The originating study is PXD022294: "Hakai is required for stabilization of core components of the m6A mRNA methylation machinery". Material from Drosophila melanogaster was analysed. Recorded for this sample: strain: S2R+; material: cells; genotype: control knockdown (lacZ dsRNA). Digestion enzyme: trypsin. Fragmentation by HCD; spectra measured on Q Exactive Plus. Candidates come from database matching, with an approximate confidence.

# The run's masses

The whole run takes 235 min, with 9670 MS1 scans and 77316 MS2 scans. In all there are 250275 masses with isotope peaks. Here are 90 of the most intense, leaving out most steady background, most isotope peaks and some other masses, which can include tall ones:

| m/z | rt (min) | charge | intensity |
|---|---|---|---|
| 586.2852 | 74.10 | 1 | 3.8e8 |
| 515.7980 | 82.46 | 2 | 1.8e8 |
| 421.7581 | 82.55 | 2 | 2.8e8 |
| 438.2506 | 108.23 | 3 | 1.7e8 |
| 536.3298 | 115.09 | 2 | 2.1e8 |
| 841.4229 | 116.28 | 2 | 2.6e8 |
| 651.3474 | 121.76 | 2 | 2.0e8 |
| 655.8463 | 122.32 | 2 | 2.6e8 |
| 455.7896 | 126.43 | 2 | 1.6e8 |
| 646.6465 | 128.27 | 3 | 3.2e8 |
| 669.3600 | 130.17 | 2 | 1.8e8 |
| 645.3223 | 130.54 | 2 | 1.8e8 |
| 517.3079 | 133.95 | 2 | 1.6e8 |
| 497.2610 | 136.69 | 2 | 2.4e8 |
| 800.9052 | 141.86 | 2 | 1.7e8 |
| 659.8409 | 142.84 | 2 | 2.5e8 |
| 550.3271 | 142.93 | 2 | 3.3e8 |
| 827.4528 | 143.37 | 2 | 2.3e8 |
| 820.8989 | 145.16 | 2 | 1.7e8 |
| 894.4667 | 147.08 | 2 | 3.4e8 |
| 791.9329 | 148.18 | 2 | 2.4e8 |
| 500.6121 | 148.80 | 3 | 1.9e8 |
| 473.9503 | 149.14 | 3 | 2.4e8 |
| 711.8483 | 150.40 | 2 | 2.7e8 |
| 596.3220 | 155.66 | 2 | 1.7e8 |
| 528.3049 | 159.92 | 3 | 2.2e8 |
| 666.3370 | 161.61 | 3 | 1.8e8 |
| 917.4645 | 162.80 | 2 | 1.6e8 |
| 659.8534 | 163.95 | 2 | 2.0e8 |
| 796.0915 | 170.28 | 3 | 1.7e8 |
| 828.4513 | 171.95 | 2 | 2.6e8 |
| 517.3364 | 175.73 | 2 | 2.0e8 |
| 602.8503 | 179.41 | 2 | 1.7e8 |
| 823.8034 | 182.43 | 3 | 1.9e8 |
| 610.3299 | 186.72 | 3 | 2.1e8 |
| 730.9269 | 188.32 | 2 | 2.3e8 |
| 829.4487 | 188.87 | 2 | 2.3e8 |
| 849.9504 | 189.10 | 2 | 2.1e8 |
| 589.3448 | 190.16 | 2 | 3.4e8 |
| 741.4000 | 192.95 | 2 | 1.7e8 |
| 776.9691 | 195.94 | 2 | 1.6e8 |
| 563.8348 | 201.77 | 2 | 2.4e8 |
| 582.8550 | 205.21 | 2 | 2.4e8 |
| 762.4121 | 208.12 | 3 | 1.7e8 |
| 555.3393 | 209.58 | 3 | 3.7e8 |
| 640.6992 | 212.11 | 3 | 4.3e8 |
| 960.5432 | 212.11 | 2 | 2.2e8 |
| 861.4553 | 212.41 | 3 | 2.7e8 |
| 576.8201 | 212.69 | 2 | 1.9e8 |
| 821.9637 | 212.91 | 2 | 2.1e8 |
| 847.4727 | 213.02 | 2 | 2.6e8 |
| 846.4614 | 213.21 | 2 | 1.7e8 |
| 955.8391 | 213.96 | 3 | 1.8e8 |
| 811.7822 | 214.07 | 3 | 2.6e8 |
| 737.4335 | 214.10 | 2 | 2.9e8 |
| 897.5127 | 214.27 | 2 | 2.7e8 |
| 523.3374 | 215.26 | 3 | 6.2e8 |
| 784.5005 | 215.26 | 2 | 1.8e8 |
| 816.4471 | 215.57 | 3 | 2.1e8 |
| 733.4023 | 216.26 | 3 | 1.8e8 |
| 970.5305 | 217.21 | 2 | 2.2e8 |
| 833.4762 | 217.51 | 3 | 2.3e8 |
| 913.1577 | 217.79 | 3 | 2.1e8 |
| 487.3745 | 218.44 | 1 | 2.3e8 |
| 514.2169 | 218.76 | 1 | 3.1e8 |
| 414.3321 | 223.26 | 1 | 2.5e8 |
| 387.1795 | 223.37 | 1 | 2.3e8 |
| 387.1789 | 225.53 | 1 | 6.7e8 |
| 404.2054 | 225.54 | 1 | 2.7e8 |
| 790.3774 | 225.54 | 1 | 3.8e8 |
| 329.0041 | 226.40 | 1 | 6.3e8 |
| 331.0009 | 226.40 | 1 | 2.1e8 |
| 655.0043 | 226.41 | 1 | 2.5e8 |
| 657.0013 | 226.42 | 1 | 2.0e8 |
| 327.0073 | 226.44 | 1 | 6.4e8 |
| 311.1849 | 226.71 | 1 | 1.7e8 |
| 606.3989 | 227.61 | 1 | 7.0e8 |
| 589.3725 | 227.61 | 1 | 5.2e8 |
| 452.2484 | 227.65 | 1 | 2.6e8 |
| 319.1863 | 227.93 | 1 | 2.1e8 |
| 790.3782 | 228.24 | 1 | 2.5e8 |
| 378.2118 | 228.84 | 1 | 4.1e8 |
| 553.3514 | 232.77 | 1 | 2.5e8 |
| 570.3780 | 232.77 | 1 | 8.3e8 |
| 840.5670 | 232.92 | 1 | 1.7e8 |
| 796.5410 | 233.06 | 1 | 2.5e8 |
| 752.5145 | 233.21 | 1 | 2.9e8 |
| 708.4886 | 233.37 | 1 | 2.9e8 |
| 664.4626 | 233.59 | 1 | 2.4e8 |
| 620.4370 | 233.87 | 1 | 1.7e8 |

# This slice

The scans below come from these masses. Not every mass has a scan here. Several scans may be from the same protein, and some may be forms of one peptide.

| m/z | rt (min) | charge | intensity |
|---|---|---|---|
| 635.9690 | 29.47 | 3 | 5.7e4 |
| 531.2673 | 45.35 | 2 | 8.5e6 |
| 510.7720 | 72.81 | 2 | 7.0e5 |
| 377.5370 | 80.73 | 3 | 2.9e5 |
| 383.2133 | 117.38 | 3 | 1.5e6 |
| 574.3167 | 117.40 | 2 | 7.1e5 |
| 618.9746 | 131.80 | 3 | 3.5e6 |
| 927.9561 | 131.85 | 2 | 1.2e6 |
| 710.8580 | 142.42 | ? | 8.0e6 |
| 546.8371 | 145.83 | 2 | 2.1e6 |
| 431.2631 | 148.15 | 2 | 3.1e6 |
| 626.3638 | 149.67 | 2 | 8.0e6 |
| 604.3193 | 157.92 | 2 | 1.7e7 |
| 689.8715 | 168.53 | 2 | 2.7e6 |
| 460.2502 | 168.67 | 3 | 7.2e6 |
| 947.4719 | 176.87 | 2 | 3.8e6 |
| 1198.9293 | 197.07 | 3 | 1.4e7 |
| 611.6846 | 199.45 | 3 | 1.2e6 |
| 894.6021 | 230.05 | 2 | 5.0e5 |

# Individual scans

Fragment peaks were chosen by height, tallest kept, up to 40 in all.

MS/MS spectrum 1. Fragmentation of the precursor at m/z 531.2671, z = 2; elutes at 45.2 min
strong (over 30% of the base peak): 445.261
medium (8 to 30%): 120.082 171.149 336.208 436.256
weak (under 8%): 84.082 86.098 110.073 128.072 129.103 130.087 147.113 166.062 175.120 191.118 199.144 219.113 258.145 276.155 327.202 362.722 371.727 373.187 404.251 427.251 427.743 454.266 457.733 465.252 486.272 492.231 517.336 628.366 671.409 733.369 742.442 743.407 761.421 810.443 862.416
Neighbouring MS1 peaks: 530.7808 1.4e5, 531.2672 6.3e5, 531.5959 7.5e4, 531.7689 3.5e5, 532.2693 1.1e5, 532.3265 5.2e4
Peak labels: y1+ +K at 147.113 | b2+ +VV at 199.144 | b3+ +H at 336.208 | b4+ +E at 465.252 | y1-H2O+ at 129.103 | y1-NH3+ at 130.087 | a2+ at 171.149 | Imm-K-NH3 at 84.082 | Imm-H at 110.073 | Imm-F at 120.082
Ranked matches:
  VVHESSEFK (prob. 40%)
  other (prob. 60%)
From: Ankyrin 2, isoform U (Ank2, M9MRX4), if the peptide is right

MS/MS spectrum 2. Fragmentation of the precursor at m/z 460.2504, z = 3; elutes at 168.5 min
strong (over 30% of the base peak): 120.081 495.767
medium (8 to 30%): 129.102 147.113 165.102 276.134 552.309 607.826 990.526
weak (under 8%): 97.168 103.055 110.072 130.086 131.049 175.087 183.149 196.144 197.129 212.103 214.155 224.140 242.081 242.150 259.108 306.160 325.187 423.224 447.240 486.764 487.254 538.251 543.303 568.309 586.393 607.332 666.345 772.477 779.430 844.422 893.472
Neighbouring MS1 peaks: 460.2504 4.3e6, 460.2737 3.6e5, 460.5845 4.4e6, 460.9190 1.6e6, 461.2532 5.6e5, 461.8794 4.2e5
Peak labels: y1+ +K at 147.113 | y3+ +FE at 423.224 | y4+ +D at 538.251 | y5+ +K at 666.345 | y6+ +L at 779.430 | y7+ +N at 893.472 | y7++ at 447.240 | y8+ +P at 990.526 | y8++ at 495.767 | b2+ +FQ at 276.134 | y1-H2O+ at 129.102 | y1-NH3+ at 130.086 | y8-H2O++ at 486.764 | y8-NH3++ at 487.254 | y10-H2O++ at 607.332 | b2-NH3+ at 259.108 | internal-PN at 212.103 | internal-QL-CO at 214.155 | internal-QL at 242.150 | internal-LPN at 325.187 | internal-PNLKD at 568.309 | Imm-F at 120.081
Ranked matches:
  FQLPNLKDFEK (prob. 99%)
From: PRA1 family protein (Jwa, Q9VJ59)

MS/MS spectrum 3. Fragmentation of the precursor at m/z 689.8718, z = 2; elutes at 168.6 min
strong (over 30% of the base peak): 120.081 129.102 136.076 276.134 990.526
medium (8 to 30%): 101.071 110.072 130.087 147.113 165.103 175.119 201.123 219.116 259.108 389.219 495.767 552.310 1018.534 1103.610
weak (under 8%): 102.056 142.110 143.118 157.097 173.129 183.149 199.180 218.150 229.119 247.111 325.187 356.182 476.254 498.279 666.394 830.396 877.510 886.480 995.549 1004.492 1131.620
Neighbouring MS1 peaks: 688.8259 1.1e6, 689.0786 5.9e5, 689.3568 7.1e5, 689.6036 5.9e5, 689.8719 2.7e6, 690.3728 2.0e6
The same neutral mass as scan 2, in a different charge state and at about the same time. Shared peaks include scan 2's b2+, y1+, y8+ and y8++.
Peak labels: y1+ +K at 147.113 | y8+ at 990.526 | y8++ at 495.767 | y9++ +L at 552.310 | b2+ +FQ at 276.134 | b3+ +L at 389.219 | y1-H2O+ at 129.102 | y1-NH3+ at 130.087 | b2-NH3+ at 259.108 | internal-LPN at 325.187 | Imm-Q at 101.071 | Imm-E at 102.056 | Imm-F at 120.081
Ranked matches:
  FQLPNLKDFEK (prob. 90%)
From: PRA1 family protein (Jwa, Q9VJ59)

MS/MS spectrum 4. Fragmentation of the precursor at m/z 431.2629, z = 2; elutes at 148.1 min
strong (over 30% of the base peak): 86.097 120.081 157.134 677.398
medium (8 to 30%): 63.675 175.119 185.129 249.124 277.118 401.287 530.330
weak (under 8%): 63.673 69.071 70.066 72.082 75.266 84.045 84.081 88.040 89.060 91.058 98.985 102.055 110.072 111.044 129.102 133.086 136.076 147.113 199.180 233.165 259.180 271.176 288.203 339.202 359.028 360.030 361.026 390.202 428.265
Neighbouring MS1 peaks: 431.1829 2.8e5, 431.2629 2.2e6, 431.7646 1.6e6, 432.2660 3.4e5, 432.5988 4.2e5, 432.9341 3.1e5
Peak labels: y1+ +R at 175.119 | y2+ +I at 288.203 | y3+ +L at 401.287 | y4+ +E at 530.330 | y5+ +F at 677.398 | y5++ at 339.202 | b2+ +AI at 185.129 | y2-NH3+ at 271.176 | a2+ at 157.134 | internal-FE-CO at 249.124 | internal-FE at 277.118 | internal-IFE at 390.202 | Imm-E-H2O at 84.045 | Imm-L/I at 86.097 | Imm-E at 102.055 | Imm-F at 120.081
Ranked matches:
  AIFELIR (prob. 95%)
From: Nuclear pore complex protein Nup107 (Nup107, Q9V466) (or a close relative)

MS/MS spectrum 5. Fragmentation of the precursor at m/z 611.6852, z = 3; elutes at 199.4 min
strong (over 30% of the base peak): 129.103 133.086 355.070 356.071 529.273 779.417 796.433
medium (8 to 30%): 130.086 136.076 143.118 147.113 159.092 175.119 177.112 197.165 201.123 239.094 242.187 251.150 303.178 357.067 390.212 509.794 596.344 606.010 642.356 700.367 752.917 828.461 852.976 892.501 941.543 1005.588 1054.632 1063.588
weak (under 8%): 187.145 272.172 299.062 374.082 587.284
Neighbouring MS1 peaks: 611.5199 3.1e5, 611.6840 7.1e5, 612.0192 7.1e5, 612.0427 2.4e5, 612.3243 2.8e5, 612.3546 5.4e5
Peak labels: y1+ +R at 175.119 | y2+ +Q at 303.178 | y4+ +PE at 529.273 | y5+ +L at 642.356 | y6+ +H at 779.417 | y6++ at 390.212 | y7+ +I at 892.501 | y8+ +L at 1005.588 | y12++ at 752.917 | y13++ +S at 796.433 | y14++ +I at 852.976 | b2+ +KI at 242.187 | b7+ at 828.461 | b8+ +L at 941.543 | b9+ +I at 1054.632 | b10++ +H at 596.344 | precursor-NH3+++ at 606.010 | internal-IS at 201.123 | internal-IH at 251.150 | Imm-W at 159.092
Ranked matches:
  KISALEWLIHLPEQR (prob. 99%)
From: Nuclear pore complex protein Nup107 (Nup107, Q9V466)

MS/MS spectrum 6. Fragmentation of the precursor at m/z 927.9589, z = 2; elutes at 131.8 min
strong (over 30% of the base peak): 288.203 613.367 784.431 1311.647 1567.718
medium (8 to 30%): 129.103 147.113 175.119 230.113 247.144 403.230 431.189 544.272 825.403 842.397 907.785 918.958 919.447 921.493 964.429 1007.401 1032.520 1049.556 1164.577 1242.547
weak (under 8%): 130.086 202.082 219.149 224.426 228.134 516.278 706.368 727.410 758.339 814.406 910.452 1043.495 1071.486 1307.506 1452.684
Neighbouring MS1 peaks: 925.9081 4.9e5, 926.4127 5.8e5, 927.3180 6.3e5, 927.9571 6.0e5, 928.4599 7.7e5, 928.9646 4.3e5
Peak labels: y1+ +R at 175.119 | y2+ +L at 288.203 | y3+ +D at 403.230 | y5+ +PI at 613.367 | y6+ +N at 727.410 | y7+ +G at 784.431 | y8+ +H at 921.493 | y9+ +Q at 1049.556 | y10+ +D at 1164.577 | y11+ +F at 1311.647 | b4+ at 431.189 | b5+ +L at 544.272 | b9+ at 1071.486 | b11+ +GN at 1242.547 | b13+ +PI at 1452.684 | b14+ +D at 1567.718 | y9-NH3+ at 1032.520 | y9-H2O++ at 516.278 | y14-NH3++ at 825.403 | a9+ at 1043.495 | precursor-H2O++ at 918.958 | precursor-NH3++ at 919.447 | internal-NL at 228.134 | internal-TQ at 230.113
Ranked matches:
  STQNLFDQHGNPIDLR (prob. 99%)
From: O-acyltransferase (mdy, Q8ST50)

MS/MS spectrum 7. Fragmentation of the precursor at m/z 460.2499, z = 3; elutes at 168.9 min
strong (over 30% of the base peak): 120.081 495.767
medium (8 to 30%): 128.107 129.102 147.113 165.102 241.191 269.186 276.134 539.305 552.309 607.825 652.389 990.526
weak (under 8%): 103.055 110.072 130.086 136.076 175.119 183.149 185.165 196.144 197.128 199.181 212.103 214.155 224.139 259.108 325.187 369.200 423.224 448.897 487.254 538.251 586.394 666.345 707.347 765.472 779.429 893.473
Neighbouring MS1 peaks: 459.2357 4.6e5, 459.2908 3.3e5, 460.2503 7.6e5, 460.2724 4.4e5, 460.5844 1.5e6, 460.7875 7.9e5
Same neutral mass as scan 3, in a different charge state and at about the same time. Shared peaks include scan 3's b2+, y1+, y8+, y8++ and y9++.
Peak labels: y1+ +K at 147.113 | y3+ +FE at 423.224 | y4+ +D at 538.251 | y5+ +K at 666.345 | y6+ +L at 779.429 | y7+ +N at 893.473 | y8+ +P at 990.526 | y8++ at 495.767 | y9++ +L at 552.309 | b2+ +FQ at 276.134 | y1-H2O+ at 129.102 | y1-NH3+ at 130.086 | y8-NH3++ at 487.254 | b2-NH3+ at 259.108 | internal-PN at 212.103 | internal-LPN at 325.187 | Imm-F at 120.081
Ranked matches:
  FQLPNLKDFEK (prob. 99%)
From: PRA1 family protein (Jwa, Q9VJ59)

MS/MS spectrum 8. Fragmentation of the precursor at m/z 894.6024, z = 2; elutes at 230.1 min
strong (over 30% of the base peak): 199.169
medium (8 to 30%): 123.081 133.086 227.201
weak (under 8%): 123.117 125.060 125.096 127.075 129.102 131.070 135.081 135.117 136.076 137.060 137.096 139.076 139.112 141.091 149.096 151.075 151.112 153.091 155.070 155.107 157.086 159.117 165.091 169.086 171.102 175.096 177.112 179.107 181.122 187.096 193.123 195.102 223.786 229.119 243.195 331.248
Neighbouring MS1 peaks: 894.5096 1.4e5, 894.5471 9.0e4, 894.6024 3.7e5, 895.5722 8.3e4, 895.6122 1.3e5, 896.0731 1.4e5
Peak labels: none made
Ranked matches: no confident match

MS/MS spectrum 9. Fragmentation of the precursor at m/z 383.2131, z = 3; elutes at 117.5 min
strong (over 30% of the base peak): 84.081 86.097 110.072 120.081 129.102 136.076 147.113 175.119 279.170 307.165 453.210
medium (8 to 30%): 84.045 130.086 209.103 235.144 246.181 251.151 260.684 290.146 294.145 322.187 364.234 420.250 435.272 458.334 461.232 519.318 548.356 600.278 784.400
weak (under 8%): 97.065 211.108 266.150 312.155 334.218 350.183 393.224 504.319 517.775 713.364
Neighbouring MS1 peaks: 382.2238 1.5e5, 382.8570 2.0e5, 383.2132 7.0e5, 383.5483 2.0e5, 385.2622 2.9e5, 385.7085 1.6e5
Peak labels: y1+ +R at 175.119 | y2+ +D at 290.146 | y3+ +Y at 453.210 | y4+ +F at 600.278 | y5+ +L at 713.364 | y6+ +A at 784.400 | y7++ +H at 461.232 | y8++ +L at 517.775 | b3+ +LLH at 364.234 | b4+ +A at 435.272 | b5+ +L at 548.356 | internal-HA at 209.103 | internal-LH at 251.151 | internal-LHA at 322.187 | Imm-L/I at 86.097 | Imm-H at 110.072 | Imm-F at 120.081 | Imm-Y at 136.076
Ranked matches:
  LLHALFYDR (prob. 99%)
From: Nuclear pore complex protein Nup107 (Nup107, Q9V466)

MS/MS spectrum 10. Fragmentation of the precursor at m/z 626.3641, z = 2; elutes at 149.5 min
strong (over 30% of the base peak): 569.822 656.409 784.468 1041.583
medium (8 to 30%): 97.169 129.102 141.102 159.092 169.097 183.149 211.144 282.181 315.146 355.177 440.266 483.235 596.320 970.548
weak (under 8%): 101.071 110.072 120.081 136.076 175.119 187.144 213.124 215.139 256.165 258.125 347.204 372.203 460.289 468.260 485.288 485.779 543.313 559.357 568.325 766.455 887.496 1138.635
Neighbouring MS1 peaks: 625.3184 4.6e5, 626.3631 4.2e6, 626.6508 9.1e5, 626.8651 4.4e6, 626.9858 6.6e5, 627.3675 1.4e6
Peak labels: y1+ +R at 175.119 | y3+ +TA at 347.204 | y4+ +L at 460.289 | y5+ +V at 559.357 | y6+ +P at 656.409 | y7+ +Q at 784.468 | y8+ +W at 970.548 | y8++ at 485.779 | y9+ +A at 1041.583 | y10+ +P at 1138.635 | y10++ at 569.822 | b2+ +LP at 211.144 | b3+ +A at 282.181 | b4+ +W at 468.260 | b5+ +Q at 596.320 | y7-H2O+ at 766.455 | a2+ at 183.149 | a4+ at 440.266 | a5+ at 568.325 | internal-PA-CO at 141.102 | internal-PA at 169.097 | internal-LT-CO at 187.144 | internal-LT at 215.139 | internal-AW at 258.125 | internal-WQ at 315.146 | internal-PAW at 355.177 | internal-PAWQ at 483.235 | Imm-Q at 101.071 | Imm-W at 159.092
Ranked matches:
  LPAWQPVLTAR (prob. 99%)
From: Cell division cycle 50, isoform A (Cdc50, Q9VXG0)

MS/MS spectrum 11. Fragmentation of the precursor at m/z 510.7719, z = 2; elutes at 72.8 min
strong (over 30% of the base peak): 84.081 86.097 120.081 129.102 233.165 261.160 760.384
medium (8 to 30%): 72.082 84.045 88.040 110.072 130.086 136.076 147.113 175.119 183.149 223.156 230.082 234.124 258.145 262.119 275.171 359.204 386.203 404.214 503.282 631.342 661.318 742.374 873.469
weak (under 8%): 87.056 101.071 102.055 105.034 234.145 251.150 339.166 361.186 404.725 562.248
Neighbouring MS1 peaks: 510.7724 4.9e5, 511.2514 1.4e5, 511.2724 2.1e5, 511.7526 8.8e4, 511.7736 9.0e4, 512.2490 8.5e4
Peak labels: y1+ +K at 147.113 | y2+ +Q at 275.171 | y3+ +E at 404.214 | y4+ +V at 503.282 | y5+ +Q at 631.342 | y6+ +E at 760.384 | y7+ +L at 873.469 | b2+ +FL at 261.160 | y1-H2O+ at 129.102 | y1-NH3+ at 130.086 | y2-NH3+ at 258.145 | y3-H2O+ at 386.203 | y6-H2O+ at 742.374 | a2+ at 233.165 | Imm-V at 72.082 | Imm-E-H2O at 84.045 | Imm-K-NH3 at 84.081 | Imm-L/I at 86.097 | Imm-Q at 101.071 | Imm-E at 102.055 | Imm-F at 120.081
Ranked matches:
  FLEQVEQK (prob. 99%)
From: Nuclear pore complex protein Nup107 (Nup107, Q9V466)

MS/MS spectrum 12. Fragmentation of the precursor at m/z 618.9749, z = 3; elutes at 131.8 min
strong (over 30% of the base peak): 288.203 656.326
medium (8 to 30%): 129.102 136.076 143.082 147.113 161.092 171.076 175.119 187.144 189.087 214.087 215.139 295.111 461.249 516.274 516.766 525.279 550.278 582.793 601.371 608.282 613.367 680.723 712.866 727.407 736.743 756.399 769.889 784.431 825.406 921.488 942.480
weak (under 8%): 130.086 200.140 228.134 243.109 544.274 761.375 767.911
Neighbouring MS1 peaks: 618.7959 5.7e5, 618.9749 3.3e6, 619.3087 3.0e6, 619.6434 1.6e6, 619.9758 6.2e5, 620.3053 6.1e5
The same neutral mass as scan 6, at another charge and at about the same time. The peaks in common include scan 6's b5+, y1+, y2+, y5+, y6+, y7+ and y8+.
Peak labels: y1+ +R at 175.119 | y2+ +L at 288.203 | y5+ +PID at 613.367 | y6+ +N at 727.407 | y7+ +G at 784.431 | y8+ +H at 921.488 | y8++ at 461.249 | y9++ +Q at 525.279 | y10++ +D at 582.793 | y11++ +F at 656.326 | y12++ +L at 712.866 | y13++ +N at 769.889 | b2+ +ST at 189.087 | b5+ +QNL at 544.274 | y9-H2O++ at 516.274 | y9-NH3++ at 516.766 | y13-NH3++ at 761.375 | y14-NH3++ at 825.406 | b2-H2O+ at 171.076 | a2+ at 161.092 | internal-NL-CO at 200.140 | internal-NL at 228.134 | internal-QN at 243.109
Ranked matches:
  STQNLFDQHGNPIDLR (prob. 99%)
From: O-acyltransferase (mdy, Q8ST50)

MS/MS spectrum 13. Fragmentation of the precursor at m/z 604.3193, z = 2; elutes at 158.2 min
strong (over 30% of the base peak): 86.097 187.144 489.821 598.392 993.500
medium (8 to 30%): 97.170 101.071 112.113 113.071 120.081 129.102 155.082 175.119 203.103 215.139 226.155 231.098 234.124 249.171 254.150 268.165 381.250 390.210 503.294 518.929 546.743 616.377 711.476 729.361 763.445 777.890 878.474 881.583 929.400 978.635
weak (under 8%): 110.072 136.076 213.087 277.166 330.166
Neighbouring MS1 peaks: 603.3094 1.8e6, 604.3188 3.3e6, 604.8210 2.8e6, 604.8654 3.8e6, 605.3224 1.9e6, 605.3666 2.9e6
Peak labels: y1+ +R at 175.119 | y4+ +GSA at 390.210 | y5+ +L at 503.294 | y6+ +I at 616.377 | y7+ +F at 763.445 | y8+ +D at 878.474 | y9+ +D at 993.500 | b2+ +TL at 215.139 | b3+ +D at 330.166 | a2+ at 187.144 | Imm-L/I at 86.097 | Imm-F at 120.081
Ranked matches:
  TLDDFILGSAR (prob. 99%)
From: PRA1 family protein (Jwa, Q9VJ59)
Likely co-fragmented peptide: TEPGILPLQLK (2+, m/z 604.87): b2+ at 231.098 | y5+ at 598.392 | y6+ at 711.476 | y8+ at 881.583 | y9+ at 978.635

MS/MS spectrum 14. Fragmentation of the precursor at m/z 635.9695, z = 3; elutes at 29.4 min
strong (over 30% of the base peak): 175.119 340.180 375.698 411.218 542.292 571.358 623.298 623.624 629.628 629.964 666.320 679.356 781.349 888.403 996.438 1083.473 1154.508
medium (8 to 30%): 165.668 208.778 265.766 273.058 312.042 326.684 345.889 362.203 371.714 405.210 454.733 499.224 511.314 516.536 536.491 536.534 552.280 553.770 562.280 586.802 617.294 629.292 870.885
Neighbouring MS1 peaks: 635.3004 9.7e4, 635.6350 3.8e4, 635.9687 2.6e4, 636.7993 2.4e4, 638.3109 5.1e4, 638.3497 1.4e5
Peak labels: y1+ +R at 175.119 | y3+ +TE at 405.210 | y4+ +F at 552.280 | y5+ +N at 666.320 | y6+ +D at 781.349 | y8+ +SQ at 996.438 | y9+ +S at 1083.473 | y10+ +A at 1154.508 | y16++ at 888.403 | b5+ at 542.292 | b6+ +H at 679.356 | b6++ at 340.180 | b7++ +A at 375.698 | b8++ +A at 411.218 | b9++ +S at 454.733 | b11++ +SQ at 562.280 | b11-NH3++ at 553.770 | precursor-H2O+++ at 629.292 | precursor-NH3+++ at 629.628 | precursor-NH3+++ isotope at 629.964
Ranked matches:
  KPQTSHAASSQDNFTER with an M+2 precursor (prob. 99%)
From: Nuclear pore complex protein Nup107 (Nup107, Q9V466)

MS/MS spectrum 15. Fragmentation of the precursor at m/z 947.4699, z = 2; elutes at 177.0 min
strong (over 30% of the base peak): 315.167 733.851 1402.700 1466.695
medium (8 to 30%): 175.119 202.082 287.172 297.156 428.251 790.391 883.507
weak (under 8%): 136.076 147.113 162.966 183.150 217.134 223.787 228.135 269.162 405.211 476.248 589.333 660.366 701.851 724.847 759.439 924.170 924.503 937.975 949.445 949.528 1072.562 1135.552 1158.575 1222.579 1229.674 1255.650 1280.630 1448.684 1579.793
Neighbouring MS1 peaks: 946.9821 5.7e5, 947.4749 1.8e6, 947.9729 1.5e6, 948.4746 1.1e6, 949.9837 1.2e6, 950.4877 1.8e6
Peak labels: y1+ +R at 175.119 | y3+ +TE at 405.211 | y4+ +A at 476.248 | y5+ +L at 589.333 | y6+ +A at 660.366 | y7+ +V at 759.439 | y10+ +NM[Oxidation]D at 1135.552 | y11+ +S at 1222.579 | y13+ +PF at 1466.695 | y13++ at 733.851 | y14+ +I at 1579.793 | y14++ at 790.391 | b2+ +NS at 202.082 | b3+ +L at 315.167 | b4+ +I at 428.251 | y11-CH4SO+ at 1158.575 | y13-CH4SO+ at 1402.700 | y13-H2O+ at 1448.684 | y13-CH4SO++ at 701.851 | y13-H2O++ at 724.847 | b3-H2O+ at 297.156 | a3+ at 287.172
Ranked matches:
  NSLIPFSNM[Oxidation]DVALATER (prob. 99%)
From: O-acyltransferase (mdy, Q8ST50)

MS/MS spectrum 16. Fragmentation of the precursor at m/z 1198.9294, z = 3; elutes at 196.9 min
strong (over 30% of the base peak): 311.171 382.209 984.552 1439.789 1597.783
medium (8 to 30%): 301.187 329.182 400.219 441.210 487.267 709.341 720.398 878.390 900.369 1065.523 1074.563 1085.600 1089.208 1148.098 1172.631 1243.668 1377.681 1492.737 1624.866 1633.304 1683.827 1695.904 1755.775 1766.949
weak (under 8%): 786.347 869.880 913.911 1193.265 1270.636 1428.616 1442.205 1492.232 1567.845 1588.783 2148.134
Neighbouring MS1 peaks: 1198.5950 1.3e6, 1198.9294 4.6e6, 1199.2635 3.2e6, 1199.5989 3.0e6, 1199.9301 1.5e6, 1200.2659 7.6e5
Peak labels: none made
Ranked matches: no reliable match

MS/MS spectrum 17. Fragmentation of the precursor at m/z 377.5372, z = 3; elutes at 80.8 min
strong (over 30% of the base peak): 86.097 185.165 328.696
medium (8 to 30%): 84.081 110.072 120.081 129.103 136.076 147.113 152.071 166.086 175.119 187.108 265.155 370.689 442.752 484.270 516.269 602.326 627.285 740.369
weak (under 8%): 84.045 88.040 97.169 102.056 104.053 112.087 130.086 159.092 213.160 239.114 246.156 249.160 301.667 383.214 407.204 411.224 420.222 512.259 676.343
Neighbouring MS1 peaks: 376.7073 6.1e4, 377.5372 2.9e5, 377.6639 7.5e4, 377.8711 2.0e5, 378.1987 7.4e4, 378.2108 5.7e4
Peak labels: y1+ +R at 175.119 | y5++ at 328.696 | y7++ +LD at 442.752 | y8++ +M[Oxidation] at 516.269 | y8-CH4SO++ at 484.270 | b4-CH4SO+ at 411.224 | Imm-L/I at 86.097 | Imm-D at 88.040 | Imm-M at 104.053 | Imm-R-NH3 at 112.087
Ranked matches:
  VM[Oxidation]LDIRPDR (prob. 30%)
  TGIAWPSDKR (prob. 25%)
  other (prob. 45%)

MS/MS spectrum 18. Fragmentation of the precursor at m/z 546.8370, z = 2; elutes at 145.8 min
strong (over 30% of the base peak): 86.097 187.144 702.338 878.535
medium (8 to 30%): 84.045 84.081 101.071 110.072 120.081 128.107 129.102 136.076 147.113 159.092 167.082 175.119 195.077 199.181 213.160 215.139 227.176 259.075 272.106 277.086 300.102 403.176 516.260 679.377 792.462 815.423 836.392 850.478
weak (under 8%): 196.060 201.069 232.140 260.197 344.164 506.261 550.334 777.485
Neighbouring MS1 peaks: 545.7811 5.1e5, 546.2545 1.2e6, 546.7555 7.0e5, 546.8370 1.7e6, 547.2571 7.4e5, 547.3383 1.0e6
Peak labels: y1+ +K at 147.113 | y2+ +L at 260.197 | y6+ at 777.485 | y7+ +T at 878.535 | b2+ +TI at 215.139 | y1-H2O+ at 129.102 | a2+ at 187.144 | internal-ITYQ at 506.261 | Imm-Q-NH3 at 84.045 | Imm-K-NH3 at 84.081 | Imm-L/I at 86.097 | Imm-Q at 101.071 | Imm-Y at 136.076
Ranked matches:
  TITYQLILK (prob. 98%)
From: Zinc finger TRAF-type-containing protein 1 homolog (CG32486, Q9VZV5)

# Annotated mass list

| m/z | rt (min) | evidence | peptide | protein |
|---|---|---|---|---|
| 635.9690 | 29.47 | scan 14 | KPQTSHAASSQDNFTER with an M+2 precursor | Nup107 |
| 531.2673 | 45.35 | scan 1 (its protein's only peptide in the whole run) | VVHESSEFK (only a guess) | Ank2, if the peptide is right (rests on one peptide) |
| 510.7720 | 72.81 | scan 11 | FLEQVEQK | Nup107 |
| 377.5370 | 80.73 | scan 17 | VM[Oxidation]LDIRPDR (only a guess) | - |
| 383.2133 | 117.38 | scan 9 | LLHALFYDR | Nup107 |
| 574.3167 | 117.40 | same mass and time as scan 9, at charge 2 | LLHALFYDR | Nup107 |
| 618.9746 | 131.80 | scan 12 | STQNLFDQHGNPIDLR | mdy |
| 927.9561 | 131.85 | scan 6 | STQNLFDQHGNPIDLR | mdy |
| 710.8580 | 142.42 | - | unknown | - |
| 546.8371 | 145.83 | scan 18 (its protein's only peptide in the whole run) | TITYQLILK | CG32486 (rests on one peptide) |
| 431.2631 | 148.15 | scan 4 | AIFELIR | Nup107 (or a close relative) |
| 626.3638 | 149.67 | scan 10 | LPAWQPVLTAR | Cdc50 |
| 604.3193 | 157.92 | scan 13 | TLDDFILGSAR | Jwa |
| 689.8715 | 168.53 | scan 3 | FQLPNLKDFEK | Jwa |
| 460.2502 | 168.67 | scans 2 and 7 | FQLPNLKDFEK | Jwa |
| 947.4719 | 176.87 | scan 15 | NSLIPFSNM[Oxidation]DVALATER | mdy |
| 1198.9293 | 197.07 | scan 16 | unknown | - |
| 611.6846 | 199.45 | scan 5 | KISALEWLIHLPEQR | Nup107 |
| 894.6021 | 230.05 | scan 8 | unknown | - |

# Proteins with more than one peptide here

- Scans 2, 3, 7 and 13: 2 peptides of PRA1 family protein (Jwa, Q9VJ59). These scans cover residues 26-47 of its 207 residues.
- Scans 4, 5, 9, 11 and 14: 5 peptides of Nuclear pore complex protein Nup107 (Nup107, Q9V466). These scans cover residues 133-141, 261-267, 523-530, 583-597 and 682-698 of its 845 residues. 1 of the peptides could also come from a close relative.
- Scans 6, 12 and 15: 2 peptides of O-acyltransferase (mdy, Q8ST50). These scans cover residues 52-67 and 376-392 of its 565 residues.